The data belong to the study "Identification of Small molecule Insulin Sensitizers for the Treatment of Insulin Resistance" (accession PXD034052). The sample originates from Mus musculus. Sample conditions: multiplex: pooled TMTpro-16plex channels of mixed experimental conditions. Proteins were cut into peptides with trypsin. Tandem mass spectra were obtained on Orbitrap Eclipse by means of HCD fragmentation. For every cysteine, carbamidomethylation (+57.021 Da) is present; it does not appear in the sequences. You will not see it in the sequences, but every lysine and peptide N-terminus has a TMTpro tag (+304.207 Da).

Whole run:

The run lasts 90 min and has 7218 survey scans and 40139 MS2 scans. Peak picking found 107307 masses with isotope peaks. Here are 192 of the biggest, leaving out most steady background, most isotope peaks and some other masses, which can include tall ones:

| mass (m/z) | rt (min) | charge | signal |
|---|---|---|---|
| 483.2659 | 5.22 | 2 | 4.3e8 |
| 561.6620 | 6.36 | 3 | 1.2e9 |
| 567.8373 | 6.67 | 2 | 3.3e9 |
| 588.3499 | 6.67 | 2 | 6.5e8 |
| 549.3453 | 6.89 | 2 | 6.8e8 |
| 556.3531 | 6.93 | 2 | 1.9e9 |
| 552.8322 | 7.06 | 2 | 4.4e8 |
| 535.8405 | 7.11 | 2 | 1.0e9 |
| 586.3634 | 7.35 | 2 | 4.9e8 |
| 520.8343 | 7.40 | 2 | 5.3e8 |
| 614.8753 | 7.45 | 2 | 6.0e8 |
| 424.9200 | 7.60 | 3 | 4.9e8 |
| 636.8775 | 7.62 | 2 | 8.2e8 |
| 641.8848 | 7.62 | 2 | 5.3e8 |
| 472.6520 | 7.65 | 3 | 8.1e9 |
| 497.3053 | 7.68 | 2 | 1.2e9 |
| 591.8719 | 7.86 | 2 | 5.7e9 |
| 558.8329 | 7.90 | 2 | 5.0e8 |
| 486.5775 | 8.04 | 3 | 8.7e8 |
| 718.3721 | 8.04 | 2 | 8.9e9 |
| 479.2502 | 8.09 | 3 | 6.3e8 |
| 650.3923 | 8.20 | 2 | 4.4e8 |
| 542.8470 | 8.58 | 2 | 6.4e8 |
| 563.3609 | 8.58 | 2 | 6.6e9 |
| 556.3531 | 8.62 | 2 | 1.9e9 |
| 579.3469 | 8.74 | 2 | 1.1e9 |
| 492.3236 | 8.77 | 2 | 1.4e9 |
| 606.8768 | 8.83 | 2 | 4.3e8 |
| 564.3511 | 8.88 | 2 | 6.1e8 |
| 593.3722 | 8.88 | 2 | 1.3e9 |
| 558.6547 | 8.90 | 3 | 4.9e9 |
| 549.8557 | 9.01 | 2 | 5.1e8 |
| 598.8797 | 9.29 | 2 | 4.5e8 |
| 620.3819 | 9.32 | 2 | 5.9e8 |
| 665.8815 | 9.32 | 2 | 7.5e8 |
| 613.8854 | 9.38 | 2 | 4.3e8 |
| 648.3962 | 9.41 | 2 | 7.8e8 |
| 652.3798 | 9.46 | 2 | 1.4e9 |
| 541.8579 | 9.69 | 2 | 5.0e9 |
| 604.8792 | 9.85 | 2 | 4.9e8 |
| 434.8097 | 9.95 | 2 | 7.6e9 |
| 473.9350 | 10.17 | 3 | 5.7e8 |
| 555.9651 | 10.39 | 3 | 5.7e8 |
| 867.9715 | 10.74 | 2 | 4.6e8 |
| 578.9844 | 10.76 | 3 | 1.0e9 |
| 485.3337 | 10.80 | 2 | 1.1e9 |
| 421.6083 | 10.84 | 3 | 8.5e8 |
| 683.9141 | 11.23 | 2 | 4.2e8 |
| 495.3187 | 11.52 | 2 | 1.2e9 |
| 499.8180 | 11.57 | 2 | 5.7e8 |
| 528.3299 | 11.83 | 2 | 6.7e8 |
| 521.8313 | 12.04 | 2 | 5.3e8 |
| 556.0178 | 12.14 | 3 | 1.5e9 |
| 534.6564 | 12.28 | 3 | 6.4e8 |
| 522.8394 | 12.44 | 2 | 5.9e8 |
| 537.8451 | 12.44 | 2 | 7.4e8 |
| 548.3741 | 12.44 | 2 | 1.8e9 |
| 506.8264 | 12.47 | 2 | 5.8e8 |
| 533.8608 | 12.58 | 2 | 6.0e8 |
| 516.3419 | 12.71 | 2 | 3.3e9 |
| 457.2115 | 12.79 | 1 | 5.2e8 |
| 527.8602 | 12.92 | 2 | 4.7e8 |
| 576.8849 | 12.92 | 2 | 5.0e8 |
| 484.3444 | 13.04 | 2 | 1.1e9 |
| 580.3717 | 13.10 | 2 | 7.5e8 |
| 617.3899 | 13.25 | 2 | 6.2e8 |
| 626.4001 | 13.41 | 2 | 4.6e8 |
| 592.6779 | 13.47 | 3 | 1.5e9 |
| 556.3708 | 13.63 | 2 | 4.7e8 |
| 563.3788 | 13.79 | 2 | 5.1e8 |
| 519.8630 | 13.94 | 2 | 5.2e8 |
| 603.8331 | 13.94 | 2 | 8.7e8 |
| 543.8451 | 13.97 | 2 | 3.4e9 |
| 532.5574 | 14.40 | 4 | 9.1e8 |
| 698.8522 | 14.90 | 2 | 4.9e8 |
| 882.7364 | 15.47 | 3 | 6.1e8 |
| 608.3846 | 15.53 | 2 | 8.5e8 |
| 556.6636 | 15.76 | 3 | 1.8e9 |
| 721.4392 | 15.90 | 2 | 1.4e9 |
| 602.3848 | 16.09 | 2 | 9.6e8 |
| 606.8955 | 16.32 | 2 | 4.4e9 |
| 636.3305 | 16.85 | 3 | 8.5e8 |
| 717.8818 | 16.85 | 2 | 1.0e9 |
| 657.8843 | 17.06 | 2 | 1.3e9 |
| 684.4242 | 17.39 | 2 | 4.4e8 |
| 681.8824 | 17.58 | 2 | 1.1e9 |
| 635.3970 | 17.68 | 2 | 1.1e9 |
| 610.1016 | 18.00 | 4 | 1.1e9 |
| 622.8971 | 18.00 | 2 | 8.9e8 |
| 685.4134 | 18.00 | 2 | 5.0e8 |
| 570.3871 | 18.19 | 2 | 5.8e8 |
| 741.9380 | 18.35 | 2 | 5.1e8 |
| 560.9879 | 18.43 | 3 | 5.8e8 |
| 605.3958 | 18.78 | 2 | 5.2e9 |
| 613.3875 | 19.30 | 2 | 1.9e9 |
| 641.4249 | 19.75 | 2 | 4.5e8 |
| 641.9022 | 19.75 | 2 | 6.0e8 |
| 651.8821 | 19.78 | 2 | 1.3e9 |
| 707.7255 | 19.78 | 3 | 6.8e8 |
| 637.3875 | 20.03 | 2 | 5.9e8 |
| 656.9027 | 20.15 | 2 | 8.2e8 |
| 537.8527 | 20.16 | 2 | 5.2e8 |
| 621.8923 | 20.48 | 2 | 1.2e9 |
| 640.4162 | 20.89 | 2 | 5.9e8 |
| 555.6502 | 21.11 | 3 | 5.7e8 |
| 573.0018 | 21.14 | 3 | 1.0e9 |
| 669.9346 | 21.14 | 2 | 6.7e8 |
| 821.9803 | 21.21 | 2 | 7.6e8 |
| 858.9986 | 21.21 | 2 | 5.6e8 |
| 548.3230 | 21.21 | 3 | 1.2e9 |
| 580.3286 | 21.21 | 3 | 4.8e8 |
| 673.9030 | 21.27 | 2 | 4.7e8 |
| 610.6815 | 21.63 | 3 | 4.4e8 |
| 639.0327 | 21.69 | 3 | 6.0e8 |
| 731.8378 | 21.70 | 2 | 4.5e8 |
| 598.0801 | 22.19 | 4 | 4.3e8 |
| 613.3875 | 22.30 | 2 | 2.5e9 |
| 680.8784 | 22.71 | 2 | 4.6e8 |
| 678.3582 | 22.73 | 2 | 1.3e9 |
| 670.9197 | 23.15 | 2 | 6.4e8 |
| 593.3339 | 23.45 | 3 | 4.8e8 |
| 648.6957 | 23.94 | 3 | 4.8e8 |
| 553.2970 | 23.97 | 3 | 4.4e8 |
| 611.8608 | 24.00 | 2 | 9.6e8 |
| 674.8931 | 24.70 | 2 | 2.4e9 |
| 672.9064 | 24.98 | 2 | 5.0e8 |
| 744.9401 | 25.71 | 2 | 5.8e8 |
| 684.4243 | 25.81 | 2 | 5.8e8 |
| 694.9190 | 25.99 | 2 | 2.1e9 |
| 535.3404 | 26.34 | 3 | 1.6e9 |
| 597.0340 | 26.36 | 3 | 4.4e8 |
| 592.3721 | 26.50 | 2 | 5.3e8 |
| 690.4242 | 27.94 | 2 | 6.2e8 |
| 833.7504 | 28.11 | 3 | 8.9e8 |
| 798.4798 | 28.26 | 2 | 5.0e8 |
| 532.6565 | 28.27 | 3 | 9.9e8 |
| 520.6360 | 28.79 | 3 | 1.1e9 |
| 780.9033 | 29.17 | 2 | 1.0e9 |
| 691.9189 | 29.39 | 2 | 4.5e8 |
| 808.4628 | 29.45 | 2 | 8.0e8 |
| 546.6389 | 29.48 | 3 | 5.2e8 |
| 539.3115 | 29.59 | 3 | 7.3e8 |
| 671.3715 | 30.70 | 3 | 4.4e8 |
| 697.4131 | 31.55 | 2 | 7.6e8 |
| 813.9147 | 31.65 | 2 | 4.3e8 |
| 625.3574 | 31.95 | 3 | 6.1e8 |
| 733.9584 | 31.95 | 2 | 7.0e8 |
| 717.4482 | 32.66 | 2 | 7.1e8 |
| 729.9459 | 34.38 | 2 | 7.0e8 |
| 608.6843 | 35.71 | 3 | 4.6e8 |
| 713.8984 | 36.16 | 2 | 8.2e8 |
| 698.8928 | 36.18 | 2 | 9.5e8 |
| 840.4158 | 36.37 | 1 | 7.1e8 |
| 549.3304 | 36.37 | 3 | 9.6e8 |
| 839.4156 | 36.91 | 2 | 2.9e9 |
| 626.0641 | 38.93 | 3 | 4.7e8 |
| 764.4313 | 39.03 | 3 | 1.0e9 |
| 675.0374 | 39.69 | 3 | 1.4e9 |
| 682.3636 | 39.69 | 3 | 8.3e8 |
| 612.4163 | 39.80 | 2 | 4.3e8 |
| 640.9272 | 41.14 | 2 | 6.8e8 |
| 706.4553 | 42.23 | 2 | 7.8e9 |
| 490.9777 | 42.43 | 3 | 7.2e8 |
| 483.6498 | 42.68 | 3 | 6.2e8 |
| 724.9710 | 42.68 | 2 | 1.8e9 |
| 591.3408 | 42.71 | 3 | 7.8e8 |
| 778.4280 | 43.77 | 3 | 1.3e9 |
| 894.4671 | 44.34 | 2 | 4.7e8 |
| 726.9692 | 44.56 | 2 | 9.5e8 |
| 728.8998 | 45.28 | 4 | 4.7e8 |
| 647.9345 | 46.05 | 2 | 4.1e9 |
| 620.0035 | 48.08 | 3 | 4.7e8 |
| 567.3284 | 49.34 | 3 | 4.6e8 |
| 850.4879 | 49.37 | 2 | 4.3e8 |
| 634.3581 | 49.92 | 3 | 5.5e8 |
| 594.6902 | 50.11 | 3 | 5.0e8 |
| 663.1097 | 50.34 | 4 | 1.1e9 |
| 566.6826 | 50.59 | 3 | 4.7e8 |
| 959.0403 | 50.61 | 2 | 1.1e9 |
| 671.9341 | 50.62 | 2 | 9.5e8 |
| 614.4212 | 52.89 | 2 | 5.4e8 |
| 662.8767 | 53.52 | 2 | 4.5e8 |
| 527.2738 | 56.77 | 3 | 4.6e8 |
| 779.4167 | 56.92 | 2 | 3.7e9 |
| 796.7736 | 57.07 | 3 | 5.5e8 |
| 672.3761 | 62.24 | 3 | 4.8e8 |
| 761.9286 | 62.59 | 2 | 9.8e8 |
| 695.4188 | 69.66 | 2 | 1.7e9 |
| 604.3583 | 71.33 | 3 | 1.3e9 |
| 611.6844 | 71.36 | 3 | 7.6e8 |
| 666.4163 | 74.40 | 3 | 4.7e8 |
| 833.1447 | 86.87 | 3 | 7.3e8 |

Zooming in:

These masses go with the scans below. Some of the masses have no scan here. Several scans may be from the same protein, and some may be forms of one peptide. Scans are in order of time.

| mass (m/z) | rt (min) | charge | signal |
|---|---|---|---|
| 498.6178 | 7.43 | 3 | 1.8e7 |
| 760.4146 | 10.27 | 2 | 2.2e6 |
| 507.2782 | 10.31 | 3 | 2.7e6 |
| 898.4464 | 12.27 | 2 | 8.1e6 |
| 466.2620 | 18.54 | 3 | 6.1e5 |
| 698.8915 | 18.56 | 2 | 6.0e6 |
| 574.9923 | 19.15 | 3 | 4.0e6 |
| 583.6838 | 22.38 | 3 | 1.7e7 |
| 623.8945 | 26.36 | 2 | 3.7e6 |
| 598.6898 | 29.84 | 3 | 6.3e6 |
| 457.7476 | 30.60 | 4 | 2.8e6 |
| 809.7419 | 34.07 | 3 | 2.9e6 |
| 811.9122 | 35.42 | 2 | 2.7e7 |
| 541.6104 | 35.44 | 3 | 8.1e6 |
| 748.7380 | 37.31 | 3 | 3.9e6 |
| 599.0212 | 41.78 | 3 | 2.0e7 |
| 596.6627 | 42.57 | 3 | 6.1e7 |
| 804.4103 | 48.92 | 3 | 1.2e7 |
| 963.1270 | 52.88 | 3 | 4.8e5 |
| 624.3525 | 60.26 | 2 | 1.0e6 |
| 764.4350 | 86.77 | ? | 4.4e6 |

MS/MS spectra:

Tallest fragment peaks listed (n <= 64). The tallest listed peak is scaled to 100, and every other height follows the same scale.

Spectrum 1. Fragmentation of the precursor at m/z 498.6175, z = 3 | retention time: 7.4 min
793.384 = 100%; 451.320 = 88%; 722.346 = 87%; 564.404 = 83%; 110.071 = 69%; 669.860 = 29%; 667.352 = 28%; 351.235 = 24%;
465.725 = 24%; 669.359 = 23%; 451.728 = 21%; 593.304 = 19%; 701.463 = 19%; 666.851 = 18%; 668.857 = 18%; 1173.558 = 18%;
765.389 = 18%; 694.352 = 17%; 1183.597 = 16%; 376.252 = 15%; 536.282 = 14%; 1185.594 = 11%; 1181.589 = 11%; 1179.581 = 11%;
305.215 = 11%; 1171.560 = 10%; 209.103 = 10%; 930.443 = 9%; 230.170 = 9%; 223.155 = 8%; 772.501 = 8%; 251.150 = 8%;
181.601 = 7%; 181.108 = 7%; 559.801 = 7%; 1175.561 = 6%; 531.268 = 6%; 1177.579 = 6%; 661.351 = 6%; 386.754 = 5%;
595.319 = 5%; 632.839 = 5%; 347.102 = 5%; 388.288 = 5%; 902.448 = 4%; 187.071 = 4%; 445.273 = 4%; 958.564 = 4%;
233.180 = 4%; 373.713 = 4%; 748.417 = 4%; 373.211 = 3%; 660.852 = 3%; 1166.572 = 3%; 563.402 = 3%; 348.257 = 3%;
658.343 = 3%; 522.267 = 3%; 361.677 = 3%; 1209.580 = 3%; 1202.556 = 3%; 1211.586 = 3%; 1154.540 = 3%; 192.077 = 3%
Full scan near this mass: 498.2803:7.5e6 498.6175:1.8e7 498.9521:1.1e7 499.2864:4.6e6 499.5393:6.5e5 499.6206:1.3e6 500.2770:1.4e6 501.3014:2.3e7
Interpretation: ACGEAHLK
Confidence in the match: 99%
Not ruled out: nothing close
Source protein: Deoxyribose-phosphate aldolase (Dera, Q91YP3)
Ions assigned: 110.071 H immonium | 181.108 int(AH-CO) | 187.071 int(GE) | 209.103 int(AH) | 223.155 int(HL-CO) | 251.150 int(HL) | 305.215 whole tag | 347.102 int(CGE) | 348.257 a1 | 351.235 y3++ | 376.252 b1 | 386.754 y4++ | 451.320 y1 | 465.725 b6++ | 522.267 b7++ | 536.282 b2 | 559.801 y7++ | 564.404 y2 | 593.304 b3 | 694.352 a4 | 701.463 y3 | 722.346 b4 | 765.389 a5 | 772.501 y4 | 793.384 b5 | 902.448 a6 | 930.443 b6 | 958.564 y6

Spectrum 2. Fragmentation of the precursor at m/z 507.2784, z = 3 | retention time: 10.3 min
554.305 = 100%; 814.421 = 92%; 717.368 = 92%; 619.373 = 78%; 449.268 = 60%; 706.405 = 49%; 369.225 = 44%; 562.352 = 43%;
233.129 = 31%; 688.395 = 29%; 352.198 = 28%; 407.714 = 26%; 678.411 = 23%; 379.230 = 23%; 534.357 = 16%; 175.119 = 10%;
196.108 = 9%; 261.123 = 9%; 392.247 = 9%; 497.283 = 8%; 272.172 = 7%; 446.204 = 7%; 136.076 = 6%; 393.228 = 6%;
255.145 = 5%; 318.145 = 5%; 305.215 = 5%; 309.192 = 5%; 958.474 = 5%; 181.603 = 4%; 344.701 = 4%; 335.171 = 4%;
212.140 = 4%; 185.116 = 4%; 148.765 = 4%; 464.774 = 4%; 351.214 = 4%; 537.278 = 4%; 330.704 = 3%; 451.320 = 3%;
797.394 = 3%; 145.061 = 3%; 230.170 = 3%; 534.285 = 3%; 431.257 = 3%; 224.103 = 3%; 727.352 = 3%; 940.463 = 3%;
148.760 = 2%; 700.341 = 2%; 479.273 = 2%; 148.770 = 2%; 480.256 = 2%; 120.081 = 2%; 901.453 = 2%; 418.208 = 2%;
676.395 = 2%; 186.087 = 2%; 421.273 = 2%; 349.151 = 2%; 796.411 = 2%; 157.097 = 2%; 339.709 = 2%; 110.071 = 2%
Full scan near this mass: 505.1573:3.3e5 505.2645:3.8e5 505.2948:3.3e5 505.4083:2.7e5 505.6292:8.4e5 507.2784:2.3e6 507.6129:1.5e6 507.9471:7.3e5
Interpretation: SGLGSPYGQPPR
Confidence in the match: 99%
Not ruled out: nothing close
Source protein: PDZ and LIM domain protein 4 (Pdlim4, P70271)
Ions assigned: 136.076 Y immonium | 145.061 int(GS) | 175.119 y1 | 185.116 y3++ | 186.087 int(GQ) | 233.129 int(PY-CO) | 255.145 y2-NH3 | 261.123 int(PY) | 272.172 y2 | 305.215 whole tag | 318.145 int(PYG) | 349.151 int(YGQ) | 351.214 y3-H2O | 352.198 y3-NH3 | 369.225 y3 | 392.247 b1 | 407.714 y7++ | 421.273 a2 | 431.257 b2-H2O | 446.204 int(PYGQ) | 449.268 b2 | 479.273 y4-H2O | 480.256 y4-NH3 | 497.283 y4 | 534.357 a3 | 537.278 y5-NH3 | 554.305 y5 | 562.352 b3 | 619.373 b4 | 678.411 a5 | 688.395 b5-H2O | 700.341 y6-NH3 | 706.405 b5 | 717.368 y6 | 797.394 y7-NH3 | 814.421 y7 | 901.453 y8 | 940.463 y9-H2O | 958.474 y9

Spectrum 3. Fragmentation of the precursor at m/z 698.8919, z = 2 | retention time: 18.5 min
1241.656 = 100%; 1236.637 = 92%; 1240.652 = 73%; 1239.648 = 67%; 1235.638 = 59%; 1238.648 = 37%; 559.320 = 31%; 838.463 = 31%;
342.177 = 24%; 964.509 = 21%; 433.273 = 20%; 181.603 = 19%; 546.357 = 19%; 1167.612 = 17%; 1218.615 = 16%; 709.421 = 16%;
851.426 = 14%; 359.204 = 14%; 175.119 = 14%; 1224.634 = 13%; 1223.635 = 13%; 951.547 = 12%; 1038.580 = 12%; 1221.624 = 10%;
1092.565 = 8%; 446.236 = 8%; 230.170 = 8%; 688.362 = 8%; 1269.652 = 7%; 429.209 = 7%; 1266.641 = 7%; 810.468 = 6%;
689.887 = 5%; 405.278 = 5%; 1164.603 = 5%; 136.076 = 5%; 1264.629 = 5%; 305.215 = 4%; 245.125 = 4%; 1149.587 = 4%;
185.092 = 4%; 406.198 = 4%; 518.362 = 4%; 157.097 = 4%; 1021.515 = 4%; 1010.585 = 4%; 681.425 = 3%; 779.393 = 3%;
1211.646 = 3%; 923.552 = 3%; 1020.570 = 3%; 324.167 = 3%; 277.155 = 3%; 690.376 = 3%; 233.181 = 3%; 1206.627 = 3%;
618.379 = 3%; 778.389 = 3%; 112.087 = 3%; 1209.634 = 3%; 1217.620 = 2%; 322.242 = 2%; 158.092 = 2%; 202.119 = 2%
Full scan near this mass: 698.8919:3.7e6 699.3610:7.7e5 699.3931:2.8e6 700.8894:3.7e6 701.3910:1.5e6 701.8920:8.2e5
Interpretation: QLYELSPSR
Confidence in the match: 99%
Not ruled out: nothing close
Source protein: Protein ABHD13 (Abhd13, Q80UX8)
Ions assigned: 112.087 R-NH3 immonium | 136.076 Y immonium | 158.092 y1-NH3 | 175.119 y1 | 245.125 y2-NH3 | 305.215 whole tag | 342.177 y3-NH3 | 359.204 y3 | 405.278 a1 | 406.198 int(LYE) | 429.209 y4-NH3 | 433.273 b1 | 446.236 y4 | 518.362 a2 | 546.357 b2 | 559.320 y5 | 681.425 a3 | 688.362 y6 | 689.887 parent-H2O++ | 690.376 parent-NH3++ | 709.421 b3 | 810.468 a4 | 838.463 b4 | 851.426 y7 | 923.552 a5 | 951.547 b5 | 964.509 y8 | 1010.585 a6 | 1020.570 b6-H2O | 1038.580 b6

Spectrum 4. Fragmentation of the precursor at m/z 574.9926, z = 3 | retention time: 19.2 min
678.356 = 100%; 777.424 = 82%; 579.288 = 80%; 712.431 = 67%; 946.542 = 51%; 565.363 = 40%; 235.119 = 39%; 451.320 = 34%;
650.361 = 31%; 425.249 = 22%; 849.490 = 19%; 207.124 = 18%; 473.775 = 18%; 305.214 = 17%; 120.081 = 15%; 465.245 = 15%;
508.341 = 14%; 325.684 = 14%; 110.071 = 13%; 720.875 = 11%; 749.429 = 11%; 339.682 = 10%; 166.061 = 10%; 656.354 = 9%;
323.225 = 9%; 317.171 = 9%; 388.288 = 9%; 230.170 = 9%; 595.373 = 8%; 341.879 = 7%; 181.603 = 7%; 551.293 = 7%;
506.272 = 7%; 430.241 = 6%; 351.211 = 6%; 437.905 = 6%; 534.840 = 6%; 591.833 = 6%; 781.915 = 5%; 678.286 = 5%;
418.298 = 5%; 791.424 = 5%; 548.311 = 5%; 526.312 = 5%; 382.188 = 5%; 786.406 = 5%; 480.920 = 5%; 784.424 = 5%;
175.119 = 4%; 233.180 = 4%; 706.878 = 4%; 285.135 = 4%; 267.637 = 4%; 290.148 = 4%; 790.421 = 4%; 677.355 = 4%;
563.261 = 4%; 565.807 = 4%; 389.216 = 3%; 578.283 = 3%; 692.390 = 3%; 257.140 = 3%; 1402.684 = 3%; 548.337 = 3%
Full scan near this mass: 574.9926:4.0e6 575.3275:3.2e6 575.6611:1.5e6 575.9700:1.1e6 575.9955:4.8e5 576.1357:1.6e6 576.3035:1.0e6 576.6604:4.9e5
Interpretation: CNVVPHFNK
Confidence in the match: 99%
Not ruled out: nothing close
Source protein: NEDD8-activating enzyme E1 catalytic subunit (Uba3, Q8C878)
Ions assigned: 110.071 H immonium | 120.081 F immonium | 207.124 int(PH-CO) | 235.119 int(PH) | 257.140 int(HF-CO) | 285.135 int(HF) | 305.214 whole tag | 382.188 int(PHF) | 425.249 y4++ | 451.320 y1 | 465.245 b1 | 473.775 y5++ | 506.272 b6++ | 548.337 y2-NH3 | 551.293 a2 | 565.363 y2 | 579.288 b2 | 650.361 a3 | 678.356 b3 | 712.431 y3 | 749.429 a4 | 777.424 b4 | 849.490 y4 | 946.542 y5

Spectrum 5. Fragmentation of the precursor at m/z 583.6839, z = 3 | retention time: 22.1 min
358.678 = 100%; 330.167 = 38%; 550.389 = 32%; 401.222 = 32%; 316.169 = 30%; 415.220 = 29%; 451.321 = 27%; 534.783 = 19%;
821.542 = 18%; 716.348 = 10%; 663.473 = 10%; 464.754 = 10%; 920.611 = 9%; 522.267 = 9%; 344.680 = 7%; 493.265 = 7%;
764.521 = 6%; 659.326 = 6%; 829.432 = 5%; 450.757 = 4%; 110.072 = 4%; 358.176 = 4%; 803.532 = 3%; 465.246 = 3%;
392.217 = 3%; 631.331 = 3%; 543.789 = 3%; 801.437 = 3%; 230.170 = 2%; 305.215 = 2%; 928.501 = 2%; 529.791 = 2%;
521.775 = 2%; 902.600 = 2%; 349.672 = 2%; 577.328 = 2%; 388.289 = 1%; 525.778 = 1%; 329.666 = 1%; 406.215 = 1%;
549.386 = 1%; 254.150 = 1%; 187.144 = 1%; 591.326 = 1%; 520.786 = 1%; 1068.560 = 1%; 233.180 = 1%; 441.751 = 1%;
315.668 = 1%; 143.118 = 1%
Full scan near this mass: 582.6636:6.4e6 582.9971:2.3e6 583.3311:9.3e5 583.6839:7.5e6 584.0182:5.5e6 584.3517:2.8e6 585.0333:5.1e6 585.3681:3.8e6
Interpretation: CGHGIVGTIVK
Confidence in the match: 99%
Not ruled out: nothing close
Source protein: PDZ and LIM domain protein 4 (Pdlim4, P70271)
Ions assigned: 110.072 H immonium | 305.215 whole tag | 330.167 b3++ | 349.672 b4-H2O++ | 358.678 b4++ | 406.215 b5-H2O++ | 415.220 b5++ | 451.321 y1 | 464.754 b6++ | 465.246 b1 | 493.265 b7++ | 522.267 b2 | 534.783 b8-H2O++ | 543.789 b8++ | 550.389 y2 | 591.326 b9-H2O++ | 631.331 a3 | 659.326 b3 | 663.473 y3 | 716.348 b4 | 764.521 y4 | 801.437 a5 | 803.532 y5-H2O | 821.542 y5 | 829.432 b5 | 902.600 y6-H2O | 920.611 y6 | 928.501 b6 | 1068.560 b8-H2O

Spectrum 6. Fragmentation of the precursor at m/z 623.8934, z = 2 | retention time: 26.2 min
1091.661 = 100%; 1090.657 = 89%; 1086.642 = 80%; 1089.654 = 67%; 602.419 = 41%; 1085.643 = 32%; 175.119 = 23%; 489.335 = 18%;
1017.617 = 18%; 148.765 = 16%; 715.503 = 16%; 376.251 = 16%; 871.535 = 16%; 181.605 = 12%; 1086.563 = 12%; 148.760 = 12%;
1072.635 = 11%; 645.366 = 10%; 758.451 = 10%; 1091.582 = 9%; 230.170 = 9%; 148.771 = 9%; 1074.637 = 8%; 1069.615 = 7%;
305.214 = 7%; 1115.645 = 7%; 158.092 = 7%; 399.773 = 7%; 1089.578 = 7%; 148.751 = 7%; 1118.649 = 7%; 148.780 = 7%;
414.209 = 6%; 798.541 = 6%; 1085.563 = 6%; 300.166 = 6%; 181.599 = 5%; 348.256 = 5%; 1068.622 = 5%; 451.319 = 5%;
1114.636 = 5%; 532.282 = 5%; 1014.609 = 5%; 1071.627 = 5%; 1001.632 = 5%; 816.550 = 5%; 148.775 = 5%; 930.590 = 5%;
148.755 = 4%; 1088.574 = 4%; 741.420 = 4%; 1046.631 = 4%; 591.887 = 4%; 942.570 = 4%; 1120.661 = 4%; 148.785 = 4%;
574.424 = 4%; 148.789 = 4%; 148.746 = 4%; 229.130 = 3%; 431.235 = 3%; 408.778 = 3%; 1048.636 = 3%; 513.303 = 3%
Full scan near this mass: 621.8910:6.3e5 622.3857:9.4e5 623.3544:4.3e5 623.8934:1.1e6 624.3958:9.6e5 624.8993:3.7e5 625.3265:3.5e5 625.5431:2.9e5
Interpretation: ALLITNAAR
Confidence in the match: 99%
Not ruled out: nothing close
Source protein: Multidrug resistance-associated protein 1 (Abcc1, O35379)
Ions assigned: 158.092 y1-NH3 | 175.119 y1 | 229.130 y2-NH3 | 300.166 y3-NH3 | 305.214 whole tag | 348.256 a1 | 376.251 b1 | 414.209 y4-NH3 | 431.235 y4 | 489.335 b2 | 532.282 y5 | 574.424 a3 | 602.419 b3 | 645.366 y6 | 715.503 b4 | 741.420 y7-NH3 | 758.451 y7 | 798.541 b5-H2O | 816.550 b5 | 871.535 y8 | 930.590 b6 | 1001.632 b7

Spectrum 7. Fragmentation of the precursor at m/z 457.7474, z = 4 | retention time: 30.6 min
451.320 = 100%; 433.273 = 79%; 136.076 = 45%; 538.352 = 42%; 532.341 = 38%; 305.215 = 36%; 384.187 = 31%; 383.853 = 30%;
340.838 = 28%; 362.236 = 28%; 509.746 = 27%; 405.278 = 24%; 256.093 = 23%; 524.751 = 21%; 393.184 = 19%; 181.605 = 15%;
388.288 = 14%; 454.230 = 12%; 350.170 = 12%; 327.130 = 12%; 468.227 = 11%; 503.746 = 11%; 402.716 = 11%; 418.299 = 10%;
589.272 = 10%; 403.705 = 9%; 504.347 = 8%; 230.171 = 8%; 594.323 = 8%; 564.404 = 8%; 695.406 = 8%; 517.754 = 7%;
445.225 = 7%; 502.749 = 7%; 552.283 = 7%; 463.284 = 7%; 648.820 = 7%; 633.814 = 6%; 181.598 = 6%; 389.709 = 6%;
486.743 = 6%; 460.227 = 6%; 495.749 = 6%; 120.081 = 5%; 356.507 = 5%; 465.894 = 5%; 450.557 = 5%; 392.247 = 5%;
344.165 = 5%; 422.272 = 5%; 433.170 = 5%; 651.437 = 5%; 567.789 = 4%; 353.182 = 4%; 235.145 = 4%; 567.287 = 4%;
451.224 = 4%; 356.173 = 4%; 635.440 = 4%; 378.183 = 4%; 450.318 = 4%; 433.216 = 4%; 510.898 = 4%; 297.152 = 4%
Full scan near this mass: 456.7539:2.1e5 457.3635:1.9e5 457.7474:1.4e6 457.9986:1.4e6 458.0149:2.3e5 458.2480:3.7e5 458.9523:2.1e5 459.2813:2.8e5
Interpretation: GAVYVSEELSK + a calcium ion in place of two protons (+37.947 Da) (site open)
Confidence in the match: 90%
Not ruled out: nothing close
Source protein: A-kinase anchor protein 12 (Akap12, Q9WTQ5)
Ions assigned: 136.076 Y immonium | 305.215 whole tag | 350.170 int(YVS) | 362.236 b1 | 405.278 a2 | 433.273 b2 | 451.320 y1 | 504.347 a3 | 517.754 y6++ | 532.341 b3 | 538.352 y2 | 567.287 y7++ | 567.789 y7++ 13C | 648.820 y8++ | 651.437 y3 | 695.406 b4

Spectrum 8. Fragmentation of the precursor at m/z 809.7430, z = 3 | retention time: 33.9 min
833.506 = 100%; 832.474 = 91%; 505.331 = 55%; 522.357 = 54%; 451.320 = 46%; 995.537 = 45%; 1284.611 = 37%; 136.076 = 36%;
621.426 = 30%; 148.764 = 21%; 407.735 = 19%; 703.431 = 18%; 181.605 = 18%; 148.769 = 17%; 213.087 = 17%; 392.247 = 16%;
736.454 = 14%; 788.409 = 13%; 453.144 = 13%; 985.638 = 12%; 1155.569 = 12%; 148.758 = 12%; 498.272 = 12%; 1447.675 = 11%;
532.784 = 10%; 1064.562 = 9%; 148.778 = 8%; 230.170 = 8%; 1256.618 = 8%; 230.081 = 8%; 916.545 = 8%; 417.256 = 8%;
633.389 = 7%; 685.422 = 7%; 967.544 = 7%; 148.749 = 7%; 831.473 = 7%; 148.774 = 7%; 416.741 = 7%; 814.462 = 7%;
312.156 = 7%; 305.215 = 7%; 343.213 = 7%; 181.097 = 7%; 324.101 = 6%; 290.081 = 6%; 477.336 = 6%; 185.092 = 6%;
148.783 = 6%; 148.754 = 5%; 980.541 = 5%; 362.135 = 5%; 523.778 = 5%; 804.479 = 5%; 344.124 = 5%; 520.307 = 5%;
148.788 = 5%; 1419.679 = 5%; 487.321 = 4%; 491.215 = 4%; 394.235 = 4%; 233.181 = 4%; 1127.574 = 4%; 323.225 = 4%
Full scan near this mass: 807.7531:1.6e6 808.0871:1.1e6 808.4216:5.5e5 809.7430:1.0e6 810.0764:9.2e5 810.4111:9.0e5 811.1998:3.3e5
Interpretation: SLPTEYCEYM[Oxidation]PDVAK
Confidence in the match: 99%
Not ruled out: nothing close
Source protein: Density-regulated protein (Denr, Q9CQJ6)
Ions assigned: 136.076 Y immonium | 185.092 int(PD-CO) | 213.087 int(PD) | 290.081 int(CE) | 305.215 whole tag | 312.156 int(PDV) | 324.101 int(YC) | 392.247 b1 | 417.256 y5++ | 451.320 y1 | 453.144 int(EYC) | 477.336 a2 | 487.321 b2-H2O | 491.215 int(PTEY) | 505.331 b2 | 522.357 y2 | 621.426 y3 | 685.422 b4-H2O | 703.431 b4 | 736.454 y4 | 788.409 parent-CH4SO+++ | 804.479 a5 | 814.462 b5-H2O | 832.474 b5 | 833.506 y5 | 916.545 y6-CH4SO | 967.544 a6 | 980.541 y6 | 995.537 b6 | 1127.574 a7 | 1155.569 b7 | 1256.618 a8 | 1284.611 b8 | 1419.679 a9 | 1447.675 b9

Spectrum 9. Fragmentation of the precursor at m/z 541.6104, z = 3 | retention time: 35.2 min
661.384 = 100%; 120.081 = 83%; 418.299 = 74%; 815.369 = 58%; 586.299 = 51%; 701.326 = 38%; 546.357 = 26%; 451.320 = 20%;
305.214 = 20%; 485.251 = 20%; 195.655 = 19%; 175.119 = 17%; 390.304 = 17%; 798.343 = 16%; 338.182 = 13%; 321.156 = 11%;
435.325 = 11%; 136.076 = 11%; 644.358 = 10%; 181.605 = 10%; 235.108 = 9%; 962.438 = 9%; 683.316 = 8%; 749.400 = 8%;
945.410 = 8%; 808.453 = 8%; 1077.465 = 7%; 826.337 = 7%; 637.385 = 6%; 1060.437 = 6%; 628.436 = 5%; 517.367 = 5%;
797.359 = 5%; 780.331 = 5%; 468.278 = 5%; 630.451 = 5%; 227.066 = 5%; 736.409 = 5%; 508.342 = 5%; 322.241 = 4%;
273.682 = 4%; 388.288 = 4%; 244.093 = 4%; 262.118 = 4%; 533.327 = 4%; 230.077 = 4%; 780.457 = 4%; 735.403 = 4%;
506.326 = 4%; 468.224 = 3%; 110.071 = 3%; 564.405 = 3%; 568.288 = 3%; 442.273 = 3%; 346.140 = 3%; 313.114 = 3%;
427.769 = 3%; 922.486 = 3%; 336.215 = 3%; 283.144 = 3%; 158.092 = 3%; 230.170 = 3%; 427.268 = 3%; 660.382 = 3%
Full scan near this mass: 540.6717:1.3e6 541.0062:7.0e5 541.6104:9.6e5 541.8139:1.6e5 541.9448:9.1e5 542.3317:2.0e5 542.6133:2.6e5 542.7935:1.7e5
Interpretation: IQDFNDTFYR
Confidence in the match: 99%
Not ruled out: nothing close
Source protein: NEDD8-activating enzyme E1 catalytic subunit (Uba3, Q8C878)
Ions assigned: 120.081 F immonium | 136.076 Y immonium | 158.092 y1-NH3 | 175.119 y1 | 230.077 int(ND) | 244.093 int(QD) | 262.118 int(FN) | 305.214 whole tag | 321.156 y2-NH3 | 338.182 y2 | 390.304 a1 | 418.299 b1 | 468.224 y3-NH3 | 485.251 y3 | 546.357 b2 | 568.288 y4-H2O | 586.299 y4 | 644.358 b3-NH3 | 661.384 b3 | 683.316 y5-H2O | 701.326 y5 | 780.457 a4 | 797.359 y6-H2O | 798.343 y6-NH3 | 808.453 b4 | 815.369 y6 | 945.410 y7-NH3 | 962.438 y7 | 1060.437 y8-NH3 | 1077.465 y8

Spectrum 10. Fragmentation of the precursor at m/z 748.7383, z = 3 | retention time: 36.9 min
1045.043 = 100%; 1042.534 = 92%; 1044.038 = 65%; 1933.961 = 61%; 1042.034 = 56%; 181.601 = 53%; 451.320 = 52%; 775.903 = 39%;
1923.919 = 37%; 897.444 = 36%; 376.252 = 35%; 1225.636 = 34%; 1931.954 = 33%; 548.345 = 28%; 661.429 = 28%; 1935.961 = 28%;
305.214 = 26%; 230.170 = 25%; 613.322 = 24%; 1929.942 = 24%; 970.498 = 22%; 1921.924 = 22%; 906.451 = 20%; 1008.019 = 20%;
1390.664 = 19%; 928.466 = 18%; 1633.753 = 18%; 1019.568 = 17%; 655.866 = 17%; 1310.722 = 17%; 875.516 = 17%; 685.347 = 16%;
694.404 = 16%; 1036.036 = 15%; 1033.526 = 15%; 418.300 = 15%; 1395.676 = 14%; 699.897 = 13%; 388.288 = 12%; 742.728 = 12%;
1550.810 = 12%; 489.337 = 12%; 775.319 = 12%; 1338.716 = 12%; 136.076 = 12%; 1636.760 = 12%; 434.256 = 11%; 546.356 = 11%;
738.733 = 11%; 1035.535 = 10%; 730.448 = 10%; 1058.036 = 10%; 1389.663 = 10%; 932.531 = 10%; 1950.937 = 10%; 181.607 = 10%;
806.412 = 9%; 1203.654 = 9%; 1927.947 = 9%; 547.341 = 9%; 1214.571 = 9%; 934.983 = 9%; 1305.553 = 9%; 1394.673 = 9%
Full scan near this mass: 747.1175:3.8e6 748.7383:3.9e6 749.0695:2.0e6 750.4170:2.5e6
Interpretation: ALGSLEGSPSLPDQDK plus a sodium ion in place of a proton (+21.982 Da), site not determined
Confidence in the match: 90%
Not ruled out: nothing close
Source protein: A-kinase anchor protein 12 (Akap12, Q9WTQ5)
Ions assigned: 305.214 whole tag | 376.252 b1 | 451.320 y1 | 489.337 b2 | 546.356 b3 | 613.322 y8++ | 685.347 y10++ | 694.404 y3 | 742.728 parent-H2O+++ | 806.412 y12++ | 875.516 b6 | 928.466 y5 | 932.531 b7 | 934.983 y15++ | 1019.568 b8 | 1203.654 b10 | 1225.636 y8 | 1550.810 b13

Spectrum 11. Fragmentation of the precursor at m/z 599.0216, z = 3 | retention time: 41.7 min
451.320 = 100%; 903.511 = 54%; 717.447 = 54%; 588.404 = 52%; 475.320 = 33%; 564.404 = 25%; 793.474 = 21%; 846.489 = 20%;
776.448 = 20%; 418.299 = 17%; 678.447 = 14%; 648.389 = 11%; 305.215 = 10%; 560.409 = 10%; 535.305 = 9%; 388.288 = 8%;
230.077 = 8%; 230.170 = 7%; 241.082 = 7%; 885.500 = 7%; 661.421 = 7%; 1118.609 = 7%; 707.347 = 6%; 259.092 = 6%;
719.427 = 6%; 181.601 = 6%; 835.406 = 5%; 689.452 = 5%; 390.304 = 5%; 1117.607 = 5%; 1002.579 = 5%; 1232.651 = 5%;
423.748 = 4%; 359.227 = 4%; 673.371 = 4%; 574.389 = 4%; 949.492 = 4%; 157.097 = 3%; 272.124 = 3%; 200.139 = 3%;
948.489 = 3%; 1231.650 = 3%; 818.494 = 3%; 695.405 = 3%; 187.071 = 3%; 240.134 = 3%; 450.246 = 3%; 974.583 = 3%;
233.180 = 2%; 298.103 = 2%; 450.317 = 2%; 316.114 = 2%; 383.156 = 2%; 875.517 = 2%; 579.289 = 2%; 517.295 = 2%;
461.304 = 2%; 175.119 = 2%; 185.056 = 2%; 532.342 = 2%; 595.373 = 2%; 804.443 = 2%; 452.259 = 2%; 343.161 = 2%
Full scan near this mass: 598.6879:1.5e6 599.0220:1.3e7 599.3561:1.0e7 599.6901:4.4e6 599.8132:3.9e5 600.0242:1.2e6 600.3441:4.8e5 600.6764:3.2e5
Interpretation: LGLEEGVDNLK
Confidence in the match: 99%
Not ruled out: nothing close
Source protein: DnaJ homolog subfamily C member 9 (Dnajc9, Q91WN1)
Ions assigned: 157.097 int(GV) | 187.071 int(EG) | 230.077 int(DN) | 241.082 int(EE-H2O) | 259.092 int(EE) | 272.124 int(GVD) | 298.103 int(EEG-H2O) | 305.215 whole tag | 316.114 int(EEG) | 343.161 int(DNL) | 390.304 a1 | 418.299 b1 | 451.320 y1 | 475.320 b2 | 560.409 a3 | 564.404 y2 | 588.404 b3 | 661.421 y3-NH3 | 678.447 y3 | 689.452 a4 | 717.447 b4 | 776.448 y4-NH3 | 793.474 y4 | 818.494 a5 | 846.489 b5 | 875.517 y5-NH3 | 885.500 b6-H2O | 903.511 b6 | 974.583 a7 | 1002.579 b7 | 1117.607 b8 | 1231.650 b9 | 1232.651 b9 13C

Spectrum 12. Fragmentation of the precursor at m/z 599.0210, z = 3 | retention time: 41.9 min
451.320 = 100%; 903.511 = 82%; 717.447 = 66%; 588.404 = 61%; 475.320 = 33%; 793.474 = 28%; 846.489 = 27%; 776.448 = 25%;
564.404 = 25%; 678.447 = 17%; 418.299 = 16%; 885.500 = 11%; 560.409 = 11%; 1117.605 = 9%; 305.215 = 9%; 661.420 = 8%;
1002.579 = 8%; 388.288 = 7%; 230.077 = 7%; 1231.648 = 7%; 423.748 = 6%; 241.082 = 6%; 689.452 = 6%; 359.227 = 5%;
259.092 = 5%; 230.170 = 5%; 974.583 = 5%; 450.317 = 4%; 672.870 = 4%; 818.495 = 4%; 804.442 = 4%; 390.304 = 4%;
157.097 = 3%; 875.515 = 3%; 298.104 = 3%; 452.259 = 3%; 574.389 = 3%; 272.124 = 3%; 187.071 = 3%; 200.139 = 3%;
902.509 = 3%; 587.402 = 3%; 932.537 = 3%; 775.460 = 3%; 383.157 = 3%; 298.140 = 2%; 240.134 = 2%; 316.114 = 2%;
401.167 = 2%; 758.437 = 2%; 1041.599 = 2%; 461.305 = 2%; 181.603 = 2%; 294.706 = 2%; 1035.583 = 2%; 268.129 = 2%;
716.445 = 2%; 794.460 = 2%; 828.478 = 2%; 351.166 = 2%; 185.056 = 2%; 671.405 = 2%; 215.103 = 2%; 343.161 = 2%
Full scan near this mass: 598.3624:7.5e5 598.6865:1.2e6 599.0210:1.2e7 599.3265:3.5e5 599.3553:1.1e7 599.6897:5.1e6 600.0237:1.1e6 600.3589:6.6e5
The same precursor as scan 11 and at about the same time. The peaks in common include scan 11's b6, b7, b8, b9, y1, y2, y3 and y4.
Interpretation: LGLEEGVDNLK
Confidence in the match: 99%
Not ruled out: nothing close
Source protein: DnaJ homolog subfamily C member 9 (Dnajc9, Q91WN1)
Ions assigned: 157.097 int(GV) | 187.071 int(EG) | 215.103 int(VD) | 230.077 int(DN) | 241.082 int(EE-H2O) | 259.092 int(EE) | 272.124 int(GVD) | 298.104 int(EEG-H2O) | 305.215 whole tag | 316.114 int(EEG) | 343.161 int(DNL) | 390.304 a1 | 401.167 int(EGVD) | 418.299 b1 | 451.320 y1 | 475.320 b2 | 560.409 a3 | 564.404 y2 | 588.404 b3 | 661.420 y3-NH3 | 678.447 y3 | 689.452 a4 | 717.447 b4 | 775.460 y4-H2O | 776.448 y4-NH3 | 793.474 y4 | 818.495 a5 | 828.478 b5-H2O | 846.489 b5 | 875.515 y5-NH3 | 885.500 b6-H2O | 903.511 b6 | 932.537 y6-NH3 | 974.583 a7 | 1002.579 b7 | 1117.605 b8 | 1231.648 b9

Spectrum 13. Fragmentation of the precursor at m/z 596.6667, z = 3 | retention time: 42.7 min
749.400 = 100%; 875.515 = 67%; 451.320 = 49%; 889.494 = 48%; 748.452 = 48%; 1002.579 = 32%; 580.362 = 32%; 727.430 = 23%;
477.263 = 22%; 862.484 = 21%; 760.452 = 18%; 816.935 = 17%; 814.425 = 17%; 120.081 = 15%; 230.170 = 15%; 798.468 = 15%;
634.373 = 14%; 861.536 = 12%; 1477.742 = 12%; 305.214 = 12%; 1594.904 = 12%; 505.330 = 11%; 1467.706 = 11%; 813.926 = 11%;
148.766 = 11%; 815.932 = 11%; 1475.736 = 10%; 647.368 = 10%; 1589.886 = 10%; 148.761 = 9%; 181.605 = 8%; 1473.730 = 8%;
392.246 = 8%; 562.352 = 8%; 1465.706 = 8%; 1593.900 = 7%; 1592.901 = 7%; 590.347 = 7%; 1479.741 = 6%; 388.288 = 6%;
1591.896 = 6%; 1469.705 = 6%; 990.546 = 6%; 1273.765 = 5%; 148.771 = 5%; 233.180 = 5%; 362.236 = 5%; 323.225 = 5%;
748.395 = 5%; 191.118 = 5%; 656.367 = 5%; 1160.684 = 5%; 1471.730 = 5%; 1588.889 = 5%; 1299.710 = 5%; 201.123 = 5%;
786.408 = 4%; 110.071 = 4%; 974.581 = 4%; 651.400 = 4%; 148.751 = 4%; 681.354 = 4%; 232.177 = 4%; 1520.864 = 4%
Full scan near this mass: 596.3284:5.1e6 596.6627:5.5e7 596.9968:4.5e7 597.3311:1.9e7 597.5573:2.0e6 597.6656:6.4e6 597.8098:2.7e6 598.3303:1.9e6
Interpretation: SLEDIQAFEK
Confidence in the match: 90%
Not ruled out: nothing close
Source protein: DnaJ homolog subfamily C member 9 (Dnajc9, Q91WN1)
Ions assigned: 120.081 F immonium | 305.214 whole tag | 392.246 b1 | 451.320 y1 | 505.330 b2 | 562.352 y2-H2O | 580.362 y2 | 634.373 b3 | 727.430 y3 | 749.400 b4 | 798.468 y4 | 862.484 b5 | 990.546 b6

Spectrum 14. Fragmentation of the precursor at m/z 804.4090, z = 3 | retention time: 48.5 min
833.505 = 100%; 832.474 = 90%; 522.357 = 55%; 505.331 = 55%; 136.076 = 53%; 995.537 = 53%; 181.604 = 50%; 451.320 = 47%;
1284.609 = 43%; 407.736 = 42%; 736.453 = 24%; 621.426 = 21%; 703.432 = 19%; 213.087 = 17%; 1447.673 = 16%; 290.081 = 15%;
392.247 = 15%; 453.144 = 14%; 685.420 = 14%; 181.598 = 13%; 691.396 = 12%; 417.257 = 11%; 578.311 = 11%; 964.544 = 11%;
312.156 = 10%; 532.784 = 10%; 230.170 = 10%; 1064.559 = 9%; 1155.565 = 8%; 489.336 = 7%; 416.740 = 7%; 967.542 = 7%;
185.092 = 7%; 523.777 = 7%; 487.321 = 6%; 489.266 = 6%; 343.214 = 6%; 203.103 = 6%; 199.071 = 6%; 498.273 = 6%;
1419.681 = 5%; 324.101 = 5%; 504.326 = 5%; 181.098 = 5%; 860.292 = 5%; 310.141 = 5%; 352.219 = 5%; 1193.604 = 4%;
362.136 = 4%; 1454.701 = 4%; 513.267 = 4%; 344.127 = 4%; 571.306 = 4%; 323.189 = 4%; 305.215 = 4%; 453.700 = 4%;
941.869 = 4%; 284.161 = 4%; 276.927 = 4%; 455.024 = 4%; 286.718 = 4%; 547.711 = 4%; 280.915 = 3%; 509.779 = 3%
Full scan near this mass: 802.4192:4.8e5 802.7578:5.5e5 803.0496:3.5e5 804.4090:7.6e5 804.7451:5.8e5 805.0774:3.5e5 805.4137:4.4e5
Relative to scan 8, the neutral mass is about 16.00 Da lighter. The peaks in common include that scan's b8, b9, y1, y2, y3, y4, y5 and y5++. Moved by the same mass: scan 8's y6 to 964.544.
Interpretation: SLPTEYCEYMPDVAK
Confidence in the match: 99%
Not ruled out: nothing close
Source protein: Density-regulated protein (Denr, Q9CQJ6)
Ions assigned: 136.076 Y immonium | 185.092 int(PD-CO) | 213.087 int(PD) | 290.081 int(CE) | 305.215 whole tag | 312.156 int(PDV) | 324.101 int(YC) | 344.127 int(MPD) | 392.247 b1 | 417.257 y5++ | 451.320 y1 | 453.144 int(EYC) | 487.321 b2-H2O | 505.331 b2 | 522.357 y2 | 621.426 y3 | 685.420 b4-H2O | 703.432 b4 | 736.453 y4 | 832.474 b5 | 833.505 y5 | 964.544 y6 | 967.542 a6 | 995.537 b6 | 1155.565 b7 | 1284.609 b8 | 1419.681 a9 | 1447.673 b9

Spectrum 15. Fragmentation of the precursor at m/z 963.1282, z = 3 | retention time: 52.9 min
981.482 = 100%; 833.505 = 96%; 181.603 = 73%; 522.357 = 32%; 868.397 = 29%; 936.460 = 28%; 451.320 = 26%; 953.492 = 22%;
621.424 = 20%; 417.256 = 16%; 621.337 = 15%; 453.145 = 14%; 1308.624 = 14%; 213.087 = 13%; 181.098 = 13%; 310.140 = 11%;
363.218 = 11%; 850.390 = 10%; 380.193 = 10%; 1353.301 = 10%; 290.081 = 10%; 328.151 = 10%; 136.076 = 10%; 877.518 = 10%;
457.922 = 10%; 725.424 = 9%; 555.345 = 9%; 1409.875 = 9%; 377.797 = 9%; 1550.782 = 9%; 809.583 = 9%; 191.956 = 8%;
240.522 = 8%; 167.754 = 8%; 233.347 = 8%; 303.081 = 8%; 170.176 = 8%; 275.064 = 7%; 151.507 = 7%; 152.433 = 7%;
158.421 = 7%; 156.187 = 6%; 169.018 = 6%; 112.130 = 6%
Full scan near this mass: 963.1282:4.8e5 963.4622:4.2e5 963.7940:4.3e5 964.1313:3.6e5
Relative to scan 14, the neutral mass is about 476.16 Da heavier. Shared peaks include that scan's y1, y2, y3, y5 and y5++. Shifted by that mass: that scan's b1 to 868.397 (b5 here), b2 to 981.482 (b6 here), b5 to 1308.624 (b9 here).
Interpretation: CGVCSLPTEYCEYMPDVAK
Confidence in the match: 90%
Not ruled out: nothing close
Source protein: Density-regulated protein (Denr, Q9CQJ6)
Ions assigned: 136.076 Y immonium | 213.087 int(PD) | 290.081 int(CE) | 310.140 int(PTE-H2O) | 328.151 int(PTE) | 417.256 y5++ | 451.320 y1 | 453.145 int(EYC) | 522.357 y2 | 621.337 b3 | 621.424 y3 | 833.505 y5 | 850.390 b5-H2O | 868.397 b5 | 953.492 a6 | 981.482 b6 | 1308.624 b9

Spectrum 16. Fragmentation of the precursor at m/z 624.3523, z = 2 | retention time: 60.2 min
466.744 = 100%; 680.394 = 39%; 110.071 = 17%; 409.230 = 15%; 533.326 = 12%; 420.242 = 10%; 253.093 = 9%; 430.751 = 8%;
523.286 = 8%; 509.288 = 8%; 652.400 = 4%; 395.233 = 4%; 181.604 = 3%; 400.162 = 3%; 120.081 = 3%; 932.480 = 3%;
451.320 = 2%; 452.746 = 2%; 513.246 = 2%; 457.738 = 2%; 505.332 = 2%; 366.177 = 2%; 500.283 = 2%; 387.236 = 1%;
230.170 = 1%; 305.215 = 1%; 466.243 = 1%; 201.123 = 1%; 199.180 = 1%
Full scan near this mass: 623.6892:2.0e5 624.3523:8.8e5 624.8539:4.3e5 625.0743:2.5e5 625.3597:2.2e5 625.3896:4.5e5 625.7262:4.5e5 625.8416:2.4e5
Interpretation: DIFHDLIA
Confidence in the match: 95%
Not ruled out: nothing close
Source protein: SLIT-ROBO Rho GTPase-activating protein 2 (Srgap2, Q91Z67)
Ions assigned: 110.071 H immonium | 120.081 F immonium | 253.093 int(HD) | 305.215 whole tag | 366.177 int(HDL) | 400.162 int(FHD) | 409.230 b4++ | 420.242 b1 | 457.738 b5-H2O++ | 466.744 b5++ | 505.332 a2 | 513.246 int(IFHD) | 523.286 b6++ | 533.326 b2 | 652.400 a3 | 680.394 b3 | 932.480 b5

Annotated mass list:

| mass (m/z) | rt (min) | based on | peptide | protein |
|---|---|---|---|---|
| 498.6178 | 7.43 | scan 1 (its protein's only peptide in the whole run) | ACGEAHLK | Dera (rests on one peptide) |
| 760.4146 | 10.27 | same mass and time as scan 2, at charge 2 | SGLGSPYGQPPR | Pdlim4 |
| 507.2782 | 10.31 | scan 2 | SGLGSPYGQPPR | Pdlim4 |
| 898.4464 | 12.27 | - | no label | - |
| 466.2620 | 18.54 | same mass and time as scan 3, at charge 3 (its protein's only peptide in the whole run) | QLYELSPSR | Abhd13 (rests on one peptide) |
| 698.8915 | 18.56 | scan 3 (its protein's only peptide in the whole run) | QLYELSPSR | Abhd13 (rests on one peptide) |
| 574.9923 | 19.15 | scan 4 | CNVVPHFNK | Uba3 |
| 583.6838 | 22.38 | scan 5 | CGHGIVGTIVK | Pdlim4 |
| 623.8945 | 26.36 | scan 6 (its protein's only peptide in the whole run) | ALLITNAAR | Abcc1 (rests on one peptide) |
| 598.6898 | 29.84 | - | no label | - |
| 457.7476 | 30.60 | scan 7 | GAVYVSEELSK with a calcium ion in place of two protons (+37.947 Da); the site is not settled | Akap12 |
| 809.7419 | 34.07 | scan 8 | SLPTEYCEYM[Oxidation]PDVAK | Denr |
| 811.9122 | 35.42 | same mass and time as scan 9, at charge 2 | IQDFNDTFYR | Uba3 |
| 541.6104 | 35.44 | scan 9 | IQDFNDTFYR | Uba3 |
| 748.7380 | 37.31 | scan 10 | ALGSLEGSPSLPDQDK plus a sodium ion in place of a proton (+21.982 Da), site not determined | Akap12 |
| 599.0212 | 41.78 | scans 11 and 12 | LGLEEGVDNLK | Dnajc9 |
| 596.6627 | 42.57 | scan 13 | SLEDIQAFEK | Dnajc9 |
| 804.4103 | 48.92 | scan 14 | SLPTEYCEYMPDVAK | Denr |
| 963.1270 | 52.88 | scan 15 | CGVCSLPTEYCEYMPDVAK | Denr |
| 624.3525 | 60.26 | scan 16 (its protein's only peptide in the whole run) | DIFHDLIA | Srgap2 (rests on one peptide) |
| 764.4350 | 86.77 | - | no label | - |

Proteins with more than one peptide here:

- Scans 2 and 5: 2 peptides of PDZ and LIM domain protein 4 (Pdlim4, P70271). These scans cover residues 130-141 and 258-268 of its 330 residues.
- Scans 4 and 9: 2 peptides of NEDD8-activating enzyme E1 catalytic subunit (Uba3, Q8C878). These scans cover residues 139-157 of its 462 residues.
- Scans 7 and 10: 2 peptides of A-kinase anchor protein 12 (Akap12, Q9WTQ5). These scans cover residues 856-866 and 1348-1363 of its 1684 residues.
- Scans 8, 14 and 15: 2 peptides of Density-regulated protein (Denr, Q9CQJ6). These scans cover residues 34-52 of its 198 residues.
- Scans 11, 12 and 13: 2 peptides of DnaJ homolog subfamily C member 9 (Dnajc9, Q91WN1). These scans cover residues 109-118 and 207-217 of its 259 residues.